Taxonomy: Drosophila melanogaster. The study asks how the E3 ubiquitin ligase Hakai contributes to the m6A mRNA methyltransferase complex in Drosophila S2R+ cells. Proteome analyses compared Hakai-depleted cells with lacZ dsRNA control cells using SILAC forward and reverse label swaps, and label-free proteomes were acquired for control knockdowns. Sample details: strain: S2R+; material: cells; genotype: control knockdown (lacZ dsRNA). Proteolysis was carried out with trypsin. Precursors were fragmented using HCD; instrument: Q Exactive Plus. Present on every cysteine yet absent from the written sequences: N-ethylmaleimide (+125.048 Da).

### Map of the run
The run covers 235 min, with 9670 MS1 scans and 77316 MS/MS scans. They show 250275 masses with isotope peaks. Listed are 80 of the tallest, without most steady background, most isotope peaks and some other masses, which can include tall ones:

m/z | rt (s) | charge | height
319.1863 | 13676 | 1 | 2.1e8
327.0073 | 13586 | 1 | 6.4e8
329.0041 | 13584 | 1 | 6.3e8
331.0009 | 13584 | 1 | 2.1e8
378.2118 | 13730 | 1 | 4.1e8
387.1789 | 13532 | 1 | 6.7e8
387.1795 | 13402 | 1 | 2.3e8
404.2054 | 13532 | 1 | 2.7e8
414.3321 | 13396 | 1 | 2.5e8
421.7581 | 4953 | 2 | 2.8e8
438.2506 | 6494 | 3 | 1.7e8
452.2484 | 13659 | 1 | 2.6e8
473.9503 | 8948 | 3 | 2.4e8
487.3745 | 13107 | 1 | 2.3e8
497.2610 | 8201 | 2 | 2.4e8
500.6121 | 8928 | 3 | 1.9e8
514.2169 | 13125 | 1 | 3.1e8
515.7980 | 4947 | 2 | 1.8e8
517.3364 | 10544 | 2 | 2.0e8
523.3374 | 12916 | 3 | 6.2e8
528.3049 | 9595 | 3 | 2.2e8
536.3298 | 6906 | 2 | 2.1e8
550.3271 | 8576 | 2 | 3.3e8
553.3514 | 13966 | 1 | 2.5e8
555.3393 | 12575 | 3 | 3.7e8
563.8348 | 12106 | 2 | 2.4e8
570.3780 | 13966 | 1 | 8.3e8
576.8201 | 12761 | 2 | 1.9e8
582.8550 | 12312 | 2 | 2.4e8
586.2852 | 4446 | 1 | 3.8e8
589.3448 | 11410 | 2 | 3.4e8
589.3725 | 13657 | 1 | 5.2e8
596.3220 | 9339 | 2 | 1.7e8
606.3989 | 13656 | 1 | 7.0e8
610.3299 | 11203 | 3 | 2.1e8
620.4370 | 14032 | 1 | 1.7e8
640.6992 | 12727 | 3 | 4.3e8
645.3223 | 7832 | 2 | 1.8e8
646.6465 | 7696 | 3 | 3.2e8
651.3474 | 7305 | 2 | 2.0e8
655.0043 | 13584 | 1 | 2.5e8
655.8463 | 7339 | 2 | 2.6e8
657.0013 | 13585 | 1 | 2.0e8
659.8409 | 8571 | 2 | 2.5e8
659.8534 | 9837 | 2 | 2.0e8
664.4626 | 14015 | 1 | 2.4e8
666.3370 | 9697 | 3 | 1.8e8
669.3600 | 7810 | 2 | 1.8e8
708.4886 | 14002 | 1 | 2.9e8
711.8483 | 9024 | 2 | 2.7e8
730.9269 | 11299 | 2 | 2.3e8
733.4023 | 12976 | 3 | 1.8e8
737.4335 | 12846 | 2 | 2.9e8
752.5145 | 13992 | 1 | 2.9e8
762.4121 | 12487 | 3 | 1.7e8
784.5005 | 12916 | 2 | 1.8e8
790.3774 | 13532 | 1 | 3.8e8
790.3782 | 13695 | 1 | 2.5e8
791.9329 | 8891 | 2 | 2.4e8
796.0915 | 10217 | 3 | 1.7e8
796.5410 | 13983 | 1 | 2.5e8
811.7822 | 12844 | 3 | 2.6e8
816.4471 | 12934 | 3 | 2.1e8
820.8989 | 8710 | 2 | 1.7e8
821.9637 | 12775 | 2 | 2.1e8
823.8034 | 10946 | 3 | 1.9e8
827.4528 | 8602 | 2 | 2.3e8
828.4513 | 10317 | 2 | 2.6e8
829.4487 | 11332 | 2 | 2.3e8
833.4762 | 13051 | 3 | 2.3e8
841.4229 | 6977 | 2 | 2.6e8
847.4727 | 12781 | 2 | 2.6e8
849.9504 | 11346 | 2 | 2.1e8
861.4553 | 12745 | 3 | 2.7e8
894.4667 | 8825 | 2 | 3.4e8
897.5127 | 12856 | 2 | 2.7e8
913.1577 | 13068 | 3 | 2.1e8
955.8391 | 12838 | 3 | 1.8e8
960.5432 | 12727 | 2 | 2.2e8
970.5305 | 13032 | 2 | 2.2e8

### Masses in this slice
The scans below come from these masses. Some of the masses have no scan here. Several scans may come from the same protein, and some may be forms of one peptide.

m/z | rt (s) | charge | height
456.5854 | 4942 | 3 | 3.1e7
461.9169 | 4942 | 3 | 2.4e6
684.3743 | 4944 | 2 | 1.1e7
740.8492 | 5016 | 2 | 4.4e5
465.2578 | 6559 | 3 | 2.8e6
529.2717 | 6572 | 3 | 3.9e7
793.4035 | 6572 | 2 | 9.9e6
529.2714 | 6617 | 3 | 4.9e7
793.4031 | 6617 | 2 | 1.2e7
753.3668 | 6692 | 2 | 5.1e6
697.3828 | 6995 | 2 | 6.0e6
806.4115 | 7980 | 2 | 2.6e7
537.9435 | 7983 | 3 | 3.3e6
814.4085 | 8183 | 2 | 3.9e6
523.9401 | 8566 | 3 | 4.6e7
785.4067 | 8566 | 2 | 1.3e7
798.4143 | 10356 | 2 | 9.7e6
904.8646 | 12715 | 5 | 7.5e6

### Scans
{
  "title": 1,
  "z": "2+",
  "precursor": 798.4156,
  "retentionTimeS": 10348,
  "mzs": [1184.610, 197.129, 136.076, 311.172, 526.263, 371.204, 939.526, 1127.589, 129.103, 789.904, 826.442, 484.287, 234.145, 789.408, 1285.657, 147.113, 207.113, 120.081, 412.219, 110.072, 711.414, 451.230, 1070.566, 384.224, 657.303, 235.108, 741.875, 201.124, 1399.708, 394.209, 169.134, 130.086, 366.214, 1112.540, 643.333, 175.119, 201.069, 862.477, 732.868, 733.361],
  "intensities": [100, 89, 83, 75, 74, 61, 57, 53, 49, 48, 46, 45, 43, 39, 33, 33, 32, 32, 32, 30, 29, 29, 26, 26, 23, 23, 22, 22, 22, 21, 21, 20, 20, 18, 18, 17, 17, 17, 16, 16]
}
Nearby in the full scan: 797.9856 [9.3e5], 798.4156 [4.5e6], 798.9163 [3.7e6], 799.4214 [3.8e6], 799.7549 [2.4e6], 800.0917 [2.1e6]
Best hit: [Delta:H(2)C(2)]-IGNTGGMLDNILHSK
Reliability: 80%
Peak labels:
ion	m/z
y(1)	147.113
y(2)	234.145
y(3)	371.204
y(4)	484.287
y(6)	711.414
y(7)	826.442
y(8)	939.526
y(9)	1070.566
y(10)	1127.589
y(11)	1184.610
y(12)	1285.657
y(12)²⁺	643.333
y(13)	1399.708
b(2)	197.129
b(3)	311.172
b(4)	412.219
b(6)	526.263
b(7)	657.303
b(11)	1112.540
y(1)-H2O	129.103
y(1)-NH3	130.086
b(4)-H2O	394.209
b(5)-H2O	451.230
a(2)	169.134
a(4)	384.224
prec-H2O²⁺	789.408
prec-NH3²⁺	789.904
Imm-H	110.072

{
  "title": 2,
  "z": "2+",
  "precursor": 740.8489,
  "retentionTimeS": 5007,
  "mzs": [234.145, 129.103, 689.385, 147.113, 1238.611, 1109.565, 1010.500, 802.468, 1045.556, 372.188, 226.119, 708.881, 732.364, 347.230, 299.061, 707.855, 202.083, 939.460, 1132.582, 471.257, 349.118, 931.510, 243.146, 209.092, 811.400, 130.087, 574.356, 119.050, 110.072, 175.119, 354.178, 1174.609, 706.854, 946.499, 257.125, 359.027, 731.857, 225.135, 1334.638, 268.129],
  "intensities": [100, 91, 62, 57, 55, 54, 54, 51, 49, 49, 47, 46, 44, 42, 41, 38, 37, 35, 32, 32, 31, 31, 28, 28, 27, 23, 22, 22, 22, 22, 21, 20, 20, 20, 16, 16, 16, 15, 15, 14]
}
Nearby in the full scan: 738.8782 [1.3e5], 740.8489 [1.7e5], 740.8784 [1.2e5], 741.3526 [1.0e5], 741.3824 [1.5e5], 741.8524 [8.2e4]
Best hit: SGGM[Oxidation]SNELN[Deamidated]NIISK
Reliability: 95%
Peak labels:
ion	m/z
y(1)	147.113
y(2)	234.145
y(3)	347.230
y(5)	574.356
y(6)	689.385
y(7)	802.468
y(8)	931.510
y(9)	1045.556
y(10)	1132.582
b(3)	202.083
b(4)	349.118
y(1)-H2O	129.103
y(1)-NH3	130.087

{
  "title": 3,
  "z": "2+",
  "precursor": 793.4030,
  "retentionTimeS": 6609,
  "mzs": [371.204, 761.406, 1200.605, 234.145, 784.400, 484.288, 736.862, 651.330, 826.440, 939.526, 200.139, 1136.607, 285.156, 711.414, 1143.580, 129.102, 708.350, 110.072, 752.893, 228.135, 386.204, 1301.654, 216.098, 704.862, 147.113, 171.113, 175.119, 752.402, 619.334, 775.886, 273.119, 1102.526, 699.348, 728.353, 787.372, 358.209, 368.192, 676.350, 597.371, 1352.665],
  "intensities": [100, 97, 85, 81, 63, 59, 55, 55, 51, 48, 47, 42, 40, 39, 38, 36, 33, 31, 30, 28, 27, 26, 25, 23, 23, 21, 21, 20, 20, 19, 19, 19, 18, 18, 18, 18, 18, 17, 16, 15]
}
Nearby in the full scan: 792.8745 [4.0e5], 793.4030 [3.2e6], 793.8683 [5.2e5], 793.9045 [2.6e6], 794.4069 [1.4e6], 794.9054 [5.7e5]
Best hit: IGNTGGM[Oxidation]LDNILHSK
Reliability: 99%
Peak labels:
ion	m/z
y(1)	147.113
y(2)	234.145
y(3)	371.204
y(4)	484.288
y(5)	597.371
y(6)	711.414
y(7)	826.440
y(8)	939.526
y(10)	1143.580
y(11)	1200.605
y(12)	1301.654
y(12)²⁺	651.330
y(13)²⁺	708.350
y(14)²⁺	736.862
b(2)	171.113
b(3)	285.156
b(4)	386.204
b(11)	1102.526
b(13)	1352.665
y(1)-H2O	129.102
y(11)-CH4SO	1136.607
y(12)-CH4SO²⁺	619.334
y(13)-CH4SO²⁺	676.350
y(13)-H2O²⁺	699.348
y(14)-CH4SO²⁺	704.862
y(14)-NH3²⁺	728.353
b(4)-H2O	368.192
a(4)	358.209
prec-CH4SO²⁺	761.406
prec-H2O²⁺	784.400
internal NI-CO	200.139
internal NT	216.098
internal NI	228.135
internal GNT	273.119
Imm-H	110.072

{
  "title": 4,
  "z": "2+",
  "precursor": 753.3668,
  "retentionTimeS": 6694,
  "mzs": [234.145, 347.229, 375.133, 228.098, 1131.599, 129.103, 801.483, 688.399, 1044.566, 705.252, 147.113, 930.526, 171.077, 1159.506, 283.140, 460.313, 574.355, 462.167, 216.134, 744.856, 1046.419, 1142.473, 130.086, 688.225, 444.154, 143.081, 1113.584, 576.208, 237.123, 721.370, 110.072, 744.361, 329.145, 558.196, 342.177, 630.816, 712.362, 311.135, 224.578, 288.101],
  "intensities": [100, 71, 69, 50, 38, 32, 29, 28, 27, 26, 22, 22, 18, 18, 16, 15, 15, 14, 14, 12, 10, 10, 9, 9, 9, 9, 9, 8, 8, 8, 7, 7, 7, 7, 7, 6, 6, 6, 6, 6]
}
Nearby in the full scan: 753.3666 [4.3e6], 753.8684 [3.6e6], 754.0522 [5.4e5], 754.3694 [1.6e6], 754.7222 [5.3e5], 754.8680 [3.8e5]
Compared with scan 2, the neutral mass is about 25.04 Da heavier. The peaks in common include that scan's y(1), y(2), y(3) and y(5).
Best hit: [Delta:H(2)C(2)]-SGGM[Oxidation]SNELNNIISK
Reliability: 90%
Peak labels:
ion	m/z
y(1)	147.113
y(2)	234.145
y(3)	347.229
y(4)	460.313
y(5)	574.355
y(6)	688.399
y(7)	801.483
y(8)	930.526
y(9)	1044.566
y(10)	1131.599
b(2)	171.077
b(3)	228.098
b(4)	375.133
b(5)	462.167
b(6)	576.208
b(7)	705.252
b(10)	1046.419
b(11)	1159.506
y(1)-H2O	129.103
y(1)-NH3	130.086
y(2)-H2O	216.134
y(10)-H2O	1113.584
y(11)-H2O²⁺	630.816
b(4)-CH4SO	311.135
b(5)-H2O	444.154
b(6)-H2O	558.196
b(7)-NH3	688.225
b(11)-NH3	1142.473
a(2)	143.081
prec-CH4SO²⁺	721.370
prec-H2O²⁺	744.361
prec-NH3²⁺	744.856
internal LNN	342.177

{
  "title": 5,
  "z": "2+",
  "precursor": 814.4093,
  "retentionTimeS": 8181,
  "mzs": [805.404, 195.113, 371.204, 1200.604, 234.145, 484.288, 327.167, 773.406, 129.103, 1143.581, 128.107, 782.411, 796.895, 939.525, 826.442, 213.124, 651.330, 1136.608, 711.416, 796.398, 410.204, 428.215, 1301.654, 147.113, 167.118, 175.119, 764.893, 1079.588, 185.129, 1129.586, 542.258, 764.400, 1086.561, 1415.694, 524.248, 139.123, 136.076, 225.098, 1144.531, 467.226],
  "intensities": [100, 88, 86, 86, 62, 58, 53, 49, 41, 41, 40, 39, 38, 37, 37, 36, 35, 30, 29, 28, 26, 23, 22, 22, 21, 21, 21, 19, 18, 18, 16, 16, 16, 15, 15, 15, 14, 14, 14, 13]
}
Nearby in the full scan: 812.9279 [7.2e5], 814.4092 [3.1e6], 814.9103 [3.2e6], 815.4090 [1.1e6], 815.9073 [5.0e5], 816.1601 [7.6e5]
Compared with scan 3, this peptide measures about 42.01 Da heavier. Recurring here: that scan's y(4), y(6), y(7), y(8), y(10), y(11), y(12) and y(12)²⁺. Moved by the same mass: scan 3's b(2) to 213.124, b(3) to 327.167, b(4) to 428.215, b(11) to 1144.531.
Best hit: [Acetyl]-IGNTGGM[Oxidation]LDNILHSK
Reliability: 85%
Peak labels:
ion	m/z
y(1)	147.113
y(2)	234.145
y(3)	371.204
y(4)	484.288
y(6)	711.416
y(7)	826.442
y(8)	939.525
y(9)	1086.561
y(10)	1143.581
y(11)	1200.604
y(12)	1301.654
y(12)²⁺	651.330
y(13)	1415.694
b(2)	213.124
b(3)	327.167
b(4)	428.215
b(6)	542.258
b(11)	1144.531
y(1)-H2O	129.103
y(10)-CH4SO	1079.588
y(11)-CH4SO	1136.608
b(2)-H2O	195.113
b(4)-H2O	410.204
b(5)-H2O	467.226
b(6)-H2O	524.248
a(1)	128.107
a(2)	185.129
prec-CH4SO²⁺	782.411
prec-H2O²⁺	805.404
internal HS	225.098

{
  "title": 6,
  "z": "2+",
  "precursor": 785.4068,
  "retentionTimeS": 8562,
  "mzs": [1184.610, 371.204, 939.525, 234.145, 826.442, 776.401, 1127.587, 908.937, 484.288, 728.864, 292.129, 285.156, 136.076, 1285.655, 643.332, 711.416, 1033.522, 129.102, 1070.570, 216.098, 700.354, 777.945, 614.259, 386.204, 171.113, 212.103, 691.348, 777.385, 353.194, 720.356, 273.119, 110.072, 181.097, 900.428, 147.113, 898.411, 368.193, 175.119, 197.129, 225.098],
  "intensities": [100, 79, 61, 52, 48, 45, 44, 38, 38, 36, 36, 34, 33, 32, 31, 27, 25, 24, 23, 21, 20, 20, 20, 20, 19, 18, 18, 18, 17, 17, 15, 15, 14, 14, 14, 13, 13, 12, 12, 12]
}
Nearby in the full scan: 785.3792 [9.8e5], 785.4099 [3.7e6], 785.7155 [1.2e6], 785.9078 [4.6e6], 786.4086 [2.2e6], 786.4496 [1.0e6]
Against scan 3, the neutral mass is about 15.99 Da lighter. Shared peaks include scan 3's b(4), y(1), y(2), y(3), y(4), y(6), y(7) and y(8). Shifted by that mass, divided by the ion's charge: scan 3's y(10) to 1127.587, y(11) to 1184.610, y(12) to 1285.655, y(12)²⁺ to 643.332, y(13)²⁺ to 700.354.
Best hit: IGNTGGMLDNILHSK
Reliability: 99%
Peak labels:
ion	m/z
y(1)	147.113
y(2)	234.145
y(3)	371.204
y(4)	484.288
y(6)	711.416
y(7)	826.442
y(8)	939.525
y(9)	1070.570
y(10)	1127.587
y(11)	1184.610
y(12)	1285.655
y(12)²⁺	643.332
y(13)²⁺	700.354
y(14)²⁺	728.864
b(2)	171.113
b(3)	285.156
b(4)	386.204
y(1)-H2O	129.102
y(3)-H2O	353.194
y(13)-H2O²⁺	691.348
y(14)-NH3²⁺	720.356
b(4)-H2O	368.193
b(7)-NH3	614.259
prec-H2O²⁺	776.401
internal NT	216.098
internal HS	225.098
internal GNT	273.119
Imm-H	110.072

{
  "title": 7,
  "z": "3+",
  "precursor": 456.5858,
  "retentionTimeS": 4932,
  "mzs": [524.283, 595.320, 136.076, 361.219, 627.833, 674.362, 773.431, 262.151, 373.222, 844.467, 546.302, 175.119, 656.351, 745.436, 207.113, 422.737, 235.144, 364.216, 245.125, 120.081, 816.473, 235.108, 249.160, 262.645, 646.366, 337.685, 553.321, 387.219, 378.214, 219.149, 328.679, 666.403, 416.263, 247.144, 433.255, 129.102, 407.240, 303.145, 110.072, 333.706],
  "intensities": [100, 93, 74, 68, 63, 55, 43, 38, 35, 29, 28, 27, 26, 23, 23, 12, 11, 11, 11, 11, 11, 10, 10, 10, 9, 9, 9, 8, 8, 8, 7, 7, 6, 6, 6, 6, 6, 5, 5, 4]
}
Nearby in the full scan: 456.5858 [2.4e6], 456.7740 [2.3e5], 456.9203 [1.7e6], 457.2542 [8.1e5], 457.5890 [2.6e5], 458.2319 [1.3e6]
Best hit: LYRPGSVAYVSR
Reliability: 99%
Peak labels:
ion	m/z
y(1)	175.119
y(2)	262.151
y(3)	361.219
y(4)	524.283
y(4)²⁺	262.645
y(5)	595.320
y(10)²⁺	546.302
y(11)²⁺	627.833
b(3)	433.255
b(6)	674.362
b(6)²⁺	337.685
b(7)	773.431
b(7)²⁺	387.219
b(8)	844.467
b(8)²⁺	422.737
y(2)-NH3	245.125
b(6)-H2O	656.351
b(6)-H2O²⁺	328.679
b(7)-H2O²⁺	378.214
a(2)	249.160
a(6)	646.366
a(7)	745.436
a(8)	816.473
internal AY-CO	207.113
internal AY	235.108
Imm-Y	136.076

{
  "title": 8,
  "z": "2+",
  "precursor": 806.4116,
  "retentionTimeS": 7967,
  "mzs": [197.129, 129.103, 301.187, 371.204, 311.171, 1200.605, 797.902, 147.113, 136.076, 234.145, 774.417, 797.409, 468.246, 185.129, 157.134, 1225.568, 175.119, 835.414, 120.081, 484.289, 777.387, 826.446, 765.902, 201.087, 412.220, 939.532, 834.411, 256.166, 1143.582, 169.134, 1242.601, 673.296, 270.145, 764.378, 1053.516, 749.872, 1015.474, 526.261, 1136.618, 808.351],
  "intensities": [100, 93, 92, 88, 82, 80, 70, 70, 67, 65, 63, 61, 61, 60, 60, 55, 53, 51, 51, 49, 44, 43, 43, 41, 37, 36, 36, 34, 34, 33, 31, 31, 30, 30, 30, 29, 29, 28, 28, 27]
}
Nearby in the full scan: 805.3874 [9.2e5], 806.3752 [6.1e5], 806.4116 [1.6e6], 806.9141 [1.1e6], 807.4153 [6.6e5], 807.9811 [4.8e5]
Compared with scan 3, this peptide measures about 26.02 Da heavier. Recurring here: that scan's y(1), y(2), y(3), y(4), y(7), y(8), y(10) and y(11). Shifted by that mass: that scan's b(2) to 197.129, b(3) to 311.171, b(4) to 412.220.
Best hit: [Delta:H(2)C(2)]-IGNTGGM[Oxidation]LDNILHSK
Reliability: 70%
Peak labels:
ion	m/z
y(1)	147.113
y(2)	234.145
y(3)	371.204
y(4)	484.289
y(7)	826.446
y(8)	939.532
y(10)	1143.582
y(11)	1200.605
b(2)	197.129
b(3)	311.171
b(4)	412.220
b(6)	526.261
b(7)	673.296
y(1)-H2O	129.103
a(2)	169.134
prec-CH4SO²⁺	774.417
prec-H2O²⁺	797.409
prec-NH3²⁺	797.902

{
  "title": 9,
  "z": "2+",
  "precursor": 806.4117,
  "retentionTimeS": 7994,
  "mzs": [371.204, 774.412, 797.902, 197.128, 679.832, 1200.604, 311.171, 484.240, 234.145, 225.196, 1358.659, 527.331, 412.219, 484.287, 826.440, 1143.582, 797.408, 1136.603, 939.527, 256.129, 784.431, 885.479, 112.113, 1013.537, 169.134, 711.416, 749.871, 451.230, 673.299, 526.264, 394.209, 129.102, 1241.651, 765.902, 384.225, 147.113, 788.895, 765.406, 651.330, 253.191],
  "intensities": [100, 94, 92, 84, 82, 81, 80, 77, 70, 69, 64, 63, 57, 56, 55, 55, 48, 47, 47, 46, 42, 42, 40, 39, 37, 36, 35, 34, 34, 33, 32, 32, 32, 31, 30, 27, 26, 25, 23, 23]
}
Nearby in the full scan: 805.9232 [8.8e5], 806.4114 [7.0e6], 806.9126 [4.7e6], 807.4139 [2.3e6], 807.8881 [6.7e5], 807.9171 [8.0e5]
Compared with scan 3, the neutral mass is about 26.02 Da heavier. The peaks in common include that scan's y(3), y(4), y(6), y(7), y(8), y(10), y(11) and y(12)²⁺. Moved by the same mass: scan 3's b(2) to 197.128, b(3) to 311.171, b(4) to 412.219.
Best hit: [Delta:H(2)C(2)]-IGNTGGM[Oxidation]LDNILHSK
Reliability: 65%
Peak labels:
ion	m/z
y(1)	147.113
y(2)	234.145
y(3)	371.204
y(4)	484.287
y(6)	711.416
y(7)	826.440
y(8)	939.527
y(10)	1143.582
y(11)	1200.604
y(12)²⁺	651.330
b(2)	197.128
b(3)	311.171
b(4)	412.219
b(6)	526.264
b(7)	673.299
y(1)-H2O	129.102
y(11)-CH4SO	1136.603
b(4)-H2O	394.209
b(5)-H2O	451.230
a(1)	112.113
a(2)	169.134
a(4)	384.225
prec-CH4SO²⁺	774.412
prec-H2O²⁺	797.408
prec-NH3²⁺	797.902

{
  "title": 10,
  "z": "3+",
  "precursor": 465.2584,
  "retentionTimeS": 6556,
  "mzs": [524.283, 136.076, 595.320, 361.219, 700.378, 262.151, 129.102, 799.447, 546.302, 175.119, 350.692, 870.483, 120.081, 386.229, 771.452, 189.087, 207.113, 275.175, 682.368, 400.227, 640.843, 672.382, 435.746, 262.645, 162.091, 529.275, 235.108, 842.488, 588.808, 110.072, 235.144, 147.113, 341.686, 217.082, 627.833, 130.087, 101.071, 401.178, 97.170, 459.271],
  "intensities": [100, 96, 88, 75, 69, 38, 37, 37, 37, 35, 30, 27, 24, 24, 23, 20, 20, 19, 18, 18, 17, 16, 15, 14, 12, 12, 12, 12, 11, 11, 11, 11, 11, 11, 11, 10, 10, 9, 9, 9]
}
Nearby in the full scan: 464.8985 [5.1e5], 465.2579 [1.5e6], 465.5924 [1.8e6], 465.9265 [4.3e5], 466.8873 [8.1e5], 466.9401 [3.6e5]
Relative to scan 7, the neutral mass is about 26.02 Da heavier. Recurring here: that scan's y(1), y(2), y(3), y(4), y(4)²⁺, y(5), y(10)²⁺ and y(11)²⁺. Moved by the same mass, divided by the ion's charge: that scan's b(3) to 459.271, b(6) to 700.378, b(6)²⁺ to 350.692, b(7) to 799.447, b(7)²⁺ to 400.227.
Best hit: [Delta:H(2)C(2)]-LYRPGSVAYVSR
Reliability: 75%
Peak labels:
ion	m/z
y(1)	175.119
y(2)	262.151
y(3)	361.219
y(4)	524.283
y(4)²⁺	262.645
y(5)	595.320
y(10)²⁺	546.302
y(11)²⁺	627.833
b(3)	459.271
b(6)	700.378
b(6)²⁺	350.692
b(7)	799.447
b(7)²⁺	400.227
b(8)	870.483
b(8)²⁺	435.746
b(6)-H2O	682.368
b(6)-H2O²⁺	341.686
a(2)	275.175
a(6)	672.382
a(7)	771.452
a(8)	842.488
internal AY-CO	207.113
internal AY	235.108
Imm-Y	136.076

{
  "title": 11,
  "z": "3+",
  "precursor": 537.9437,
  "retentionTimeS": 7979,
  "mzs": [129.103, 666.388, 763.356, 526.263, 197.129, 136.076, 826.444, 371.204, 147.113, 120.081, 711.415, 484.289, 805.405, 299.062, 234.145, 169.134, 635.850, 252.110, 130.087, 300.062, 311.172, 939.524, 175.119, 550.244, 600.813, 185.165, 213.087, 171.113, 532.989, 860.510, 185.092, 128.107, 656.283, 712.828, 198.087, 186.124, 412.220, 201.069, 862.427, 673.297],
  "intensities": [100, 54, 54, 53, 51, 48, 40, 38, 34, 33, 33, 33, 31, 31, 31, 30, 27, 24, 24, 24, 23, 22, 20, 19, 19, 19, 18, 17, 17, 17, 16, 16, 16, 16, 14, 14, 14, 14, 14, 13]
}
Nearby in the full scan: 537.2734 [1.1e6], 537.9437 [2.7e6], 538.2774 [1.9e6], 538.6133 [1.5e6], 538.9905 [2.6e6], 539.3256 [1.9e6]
Compared with scan 3, the neutral mass is about 26.02 Da heavier. Shared peaks include that scan's y(1), y(2), y(3), y(4), y(6), y(7) and y(8). Shifted by that mass: scan 3's b(2) to 197.129, b(3) to 311.172, b(4) to 412.220.
Best hit: [Delta:H(2)C(2)]-IGNTGGM[Oxidation]LDNILHSK
Reliability: 90%
Peak labels:
ion	m/z
y(1)	147.113
y(2)	234.145
y(3)	371.204
y(4)	484.289
y(6)	711.415
y(7)	826.444
y(8)	939.524
b(2)	197.129
b(3)	311.172
b(4)	412.220
b(6)	526.263
b(7)	673.297
y(1)-H2O	129.103
y(1)-NH3	130.087
a(2)	169.134

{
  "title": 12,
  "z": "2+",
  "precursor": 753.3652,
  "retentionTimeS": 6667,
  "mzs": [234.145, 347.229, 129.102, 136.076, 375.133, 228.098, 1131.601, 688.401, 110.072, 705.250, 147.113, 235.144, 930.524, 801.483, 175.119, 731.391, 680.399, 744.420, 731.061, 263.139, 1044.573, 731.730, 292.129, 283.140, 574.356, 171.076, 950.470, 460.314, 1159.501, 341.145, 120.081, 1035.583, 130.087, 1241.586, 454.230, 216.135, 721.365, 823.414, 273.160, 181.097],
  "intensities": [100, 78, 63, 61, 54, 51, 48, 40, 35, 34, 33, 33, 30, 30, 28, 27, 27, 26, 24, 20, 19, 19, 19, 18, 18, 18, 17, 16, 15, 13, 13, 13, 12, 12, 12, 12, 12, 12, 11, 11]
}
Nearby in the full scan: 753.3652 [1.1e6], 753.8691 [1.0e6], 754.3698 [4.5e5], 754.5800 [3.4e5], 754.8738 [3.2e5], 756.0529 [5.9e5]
Same precursor as scan 4 and at about the same time. The peaks in common include that scan's y(3), y(4), y(5), y(6), y(7), y(8), y(9) and y(10).
Best hit: [Delta:H(2)C(2)]-SGGM[Oxidation]SNELNNIISK
Reliability: 90%
Peak labels:
ion	m/z
y(1)	147.113
y(2)	234.145
y(3)	347.229
y(4)	460.314
y(5)	574.356
y(6)	688.401
y(7)	801.483
y(8)	930.524
y(9)	1044.573
y(10)	1131.601
b(2)	171.076
b(3)	228.098
b(4)	375.133
b(7)	705.250
b(11)	1159.501
y(1)-H2O	129.102
y(1)-NH3	130.087
y(2)-H2O	216.135
prec-CH4SO²⁺	721.365

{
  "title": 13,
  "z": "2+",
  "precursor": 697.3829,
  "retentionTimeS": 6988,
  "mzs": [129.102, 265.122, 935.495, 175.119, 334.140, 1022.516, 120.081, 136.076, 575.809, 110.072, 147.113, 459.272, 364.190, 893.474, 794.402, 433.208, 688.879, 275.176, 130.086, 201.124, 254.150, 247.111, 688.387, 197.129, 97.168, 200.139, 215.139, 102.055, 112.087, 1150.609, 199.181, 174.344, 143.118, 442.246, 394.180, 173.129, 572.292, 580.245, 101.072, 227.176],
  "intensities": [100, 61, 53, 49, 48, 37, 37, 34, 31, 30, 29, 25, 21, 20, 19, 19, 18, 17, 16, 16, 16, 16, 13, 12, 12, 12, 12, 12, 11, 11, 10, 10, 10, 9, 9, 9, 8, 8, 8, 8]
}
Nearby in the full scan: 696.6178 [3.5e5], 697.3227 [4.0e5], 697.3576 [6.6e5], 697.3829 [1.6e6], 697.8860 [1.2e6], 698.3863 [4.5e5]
Best hit: [Delta:H(2)C(2)]-LYRPGSVAYVSR
Reliability: 35%
Peak labels:
ion	m/z
y(1)	175.119
y(9)	935.495
b(3)	459.272
b(3)-NH3	442.246
a(2)	275.176
prec-H2O²⁺	688.387
prec-NH3²⁺	688.879
Imm-R-NH3	112.087
Imm-Y	136.076

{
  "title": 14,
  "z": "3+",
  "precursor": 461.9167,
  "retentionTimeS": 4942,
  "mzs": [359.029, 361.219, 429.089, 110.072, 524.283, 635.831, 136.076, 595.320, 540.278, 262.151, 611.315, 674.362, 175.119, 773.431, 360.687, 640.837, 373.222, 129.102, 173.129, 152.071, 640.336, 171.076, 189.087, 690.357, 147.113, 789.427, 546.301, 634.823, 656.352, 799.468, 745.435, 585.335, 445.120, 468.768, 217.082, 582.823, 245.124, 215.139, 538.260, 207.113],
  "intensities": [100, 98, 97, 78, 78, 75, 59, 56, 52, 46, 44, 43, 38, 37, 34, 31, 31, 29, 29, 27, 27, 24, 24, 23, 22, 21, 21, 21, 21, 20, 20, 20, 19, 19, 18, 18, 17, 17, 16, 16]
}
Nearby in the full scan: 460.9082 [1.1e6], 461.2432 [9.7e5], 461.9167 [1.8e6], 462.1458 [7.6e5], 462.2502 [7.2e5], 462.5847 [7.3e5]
Best hit: LYRP[Oxidation]GSVAYVSR
Reliability: 30%
Peak labels:
ion	m/z
y(1)	175.119
y(2)	262.151
y(3)	361.219
y(4)	524.283
y(5)	595.320
y(11)²⁺	635.831
b(4)	546.301
b(6)	690.357
b(7)	789.427
y(2)-NH3	245.124
Imm-Y	136.076

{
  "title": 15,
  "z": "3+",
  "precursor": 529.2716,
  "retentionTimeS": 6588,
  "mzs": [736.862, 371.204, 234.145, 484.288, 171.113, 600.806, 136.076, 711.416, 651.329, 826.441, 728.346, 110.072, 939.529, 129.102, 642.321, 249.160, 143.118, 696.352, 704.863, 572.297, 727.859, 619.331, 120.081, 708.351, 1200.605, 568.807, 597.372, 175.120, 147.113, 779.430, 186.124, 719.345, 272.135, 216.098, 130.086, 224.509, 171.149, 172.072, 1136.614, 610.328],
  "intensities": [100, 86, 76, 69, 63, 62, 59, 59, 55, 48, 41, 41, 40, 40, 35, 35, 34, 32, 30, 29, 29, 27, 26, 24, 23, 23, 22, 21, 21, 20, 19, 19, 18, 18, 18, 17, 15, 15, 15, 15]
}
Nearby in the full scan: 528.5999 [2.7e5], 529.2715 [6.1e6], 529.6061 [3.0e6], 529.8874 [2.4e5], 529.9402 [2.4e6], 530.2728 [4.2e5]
Same neutral mass as scan 3, at another charge and at about the same time. Recurring here: scan 3's y(5), y(6), y(7), y(8), y(11), y(12)²⁺, y(13)²⁺ and y(14)²⁺.
Best hit: IGNTGGM[Oxidation]LDNILHSK
Reliability: 99%
Peak labels:
ion	m/z
y(1)	147.113
y(2)	234.145
y(3)	371.204
y(4)	484.288
y(5)	597.372
y(6)	711.416
y(7)	826.441
y(8)	939.529
y(10)²⁺	572.297
y(11)	1200.605
y(11)²⁺	600.806
y(12)²⁺	651.329
y(13)²⁺	708.351
y(14)²⁺	736.862
b(2)	171.113
y(1)-H2O	129.102
y(1)-NH3	130.086
y(11)-CH4SO	1136.614
y(11)-CH4SO²⁺	568.807
y(12)-CH4SO²⁺	619.331
y(12)-H2O²⁺	642.321
y(14)-CH4SO²⁺	704.863
y(14)-H2O²⁺	727.859
y(14)-NH3²⁺	728.346
a(2)	143.118
internal GN	172.072
internal NT	216.098
Imm-H	110.072

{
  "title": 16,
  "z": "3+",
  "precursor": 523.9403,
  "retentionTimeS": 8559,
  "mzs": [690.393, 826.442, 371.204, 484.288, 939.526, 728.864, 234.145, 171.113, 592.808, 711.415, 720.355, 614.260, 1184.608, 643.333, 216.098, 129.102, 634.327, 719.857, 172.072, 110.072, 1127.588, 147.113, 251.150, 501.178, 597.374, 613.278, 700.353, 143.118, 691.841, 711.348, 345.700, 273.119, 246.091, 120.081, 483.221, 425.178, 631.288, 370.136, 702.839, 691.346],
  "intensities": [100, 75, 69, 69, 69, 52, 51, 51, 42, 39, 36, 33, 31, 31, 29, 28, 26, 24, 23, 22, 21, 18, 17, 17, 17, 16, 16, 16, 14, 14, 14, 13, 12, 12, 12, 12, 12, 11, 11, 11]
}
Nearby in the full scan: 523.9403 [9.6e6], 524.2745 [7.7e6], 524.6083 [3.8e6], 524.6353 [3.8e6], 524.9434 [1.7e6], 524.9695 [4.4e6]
The same neutral mass as scan 6, in a different charge state and at about the same time. Shared peaks include that scan's y(6), y(7), y(8), y(10), y(11), y(12)²⁺, y(13)²⁺ and y(14)²⁺.
Best hit: IGNTGGMLDNILHSK
Reliability: 99%
Peak labels:
ion	m/z
y(1)	147.113
y(2)	234.145
y(3)	371.204
y(4)	484.288
y(5)	597.374
y(6)	711.415
y(7)	826.442
y(8)	939.526
y(10)	1127.588
y(11)	1184.608
y(11)²⁺	592.808
y(12)²⁺	643.333
y(13)²⁺	700.353
y(14)²⁺	728.864
b(2)	171.113
b(7)	631.288
y(1)-H2O	129.102
y(12)-H2O²⁺	634.327
y(13)-H2O²⁺	691.346
y(13)-NH3²⁺	691.841
y(14)-H2O²⁺	719.857
y(14)-NH3²⁺	720.355
b(6)-NH3	483.221
b(7)-H2O	613.278
b(7)-NH3	614.260
a(2)	143.118
internal GN	172.072
internal NT	216.098
internal GGM	246.091
internal LH	251.150
internal GNT	273.119
Imm-H	110.072

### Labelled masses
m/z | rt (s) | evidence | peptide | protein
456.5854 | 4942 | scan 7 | LYRPGSVAYVSR | Acly
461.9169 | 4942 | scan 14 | LYRP[Oxidation]GSVAYVSR (only a guess) | Acly, if the peptide is right
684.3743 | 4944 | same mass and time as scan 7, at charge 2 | LYRPGSVAYVSR | Acly
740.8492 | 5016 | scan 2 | SGGM[Oxidation]SNELN[Deamidated]NIISK | Acly
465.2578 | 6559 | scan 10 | [Delta:H(2)C(2)]-LYRPGSVAYVSR (uncertain) | Acly, if the peptide is right
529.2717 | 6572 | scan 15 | IGNTGGM[Oxidation]LDNILHSK | Acly
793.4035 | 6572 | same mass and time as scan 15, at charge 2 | IGNTGGM[Oxidation]LDNILHSK | Acly
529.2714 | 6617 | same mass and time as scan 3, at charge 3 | IGNTGGM[Oxidation]LDNILHSK | Acly
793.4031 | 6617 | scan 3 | IGNTGGM[Oxidation]LDNILHSK | Acly
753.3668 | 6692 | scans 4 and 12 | [Delta:H(2)C(2)]-SGGM[Oxidation]SNELNNIISK | Acly
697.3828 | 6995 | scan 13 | [Delta:H(2)C(2)]-LYRPGSVAYVSR (only a guess) | Acly, if the peptide is right
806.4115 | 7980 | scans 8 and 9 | [Delta:H(2)C(2)]-IGNTGGM[Oxidation]LDNILHSK (uncertain) | Acly, if the peptide is right
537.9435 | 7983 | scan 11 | [Delta:H(2)C(2)]-IGNTGGM[Oxidation]LDNILHSK | Acly
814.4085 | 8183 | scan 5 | [Acetyl]-IGNTGGM[Oxidation]LDNILHSK | Acly
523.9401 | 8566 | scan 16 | IGNTGGMLDNILHSK | Acly
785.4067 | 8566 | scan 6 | IGNTGGMLDNILHSK | Acly
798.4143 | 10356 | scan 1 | [Delta:H(2)C(2)]-IGNTGGMLDNILHSK (uncertain) | Acly, if the peptide is right
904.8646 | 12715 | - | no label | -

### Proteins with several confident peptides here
- Scans 2, 3, 4, 5, 6, 7, 11, 12, 15 and 16: 3 peptides of ATP-citrate synthase (Acly, Q7KN85). These scans cover residues 648-688 of its 1112 residues. Scans 1, 8, 9, 10, 13 and 14 may belong here too.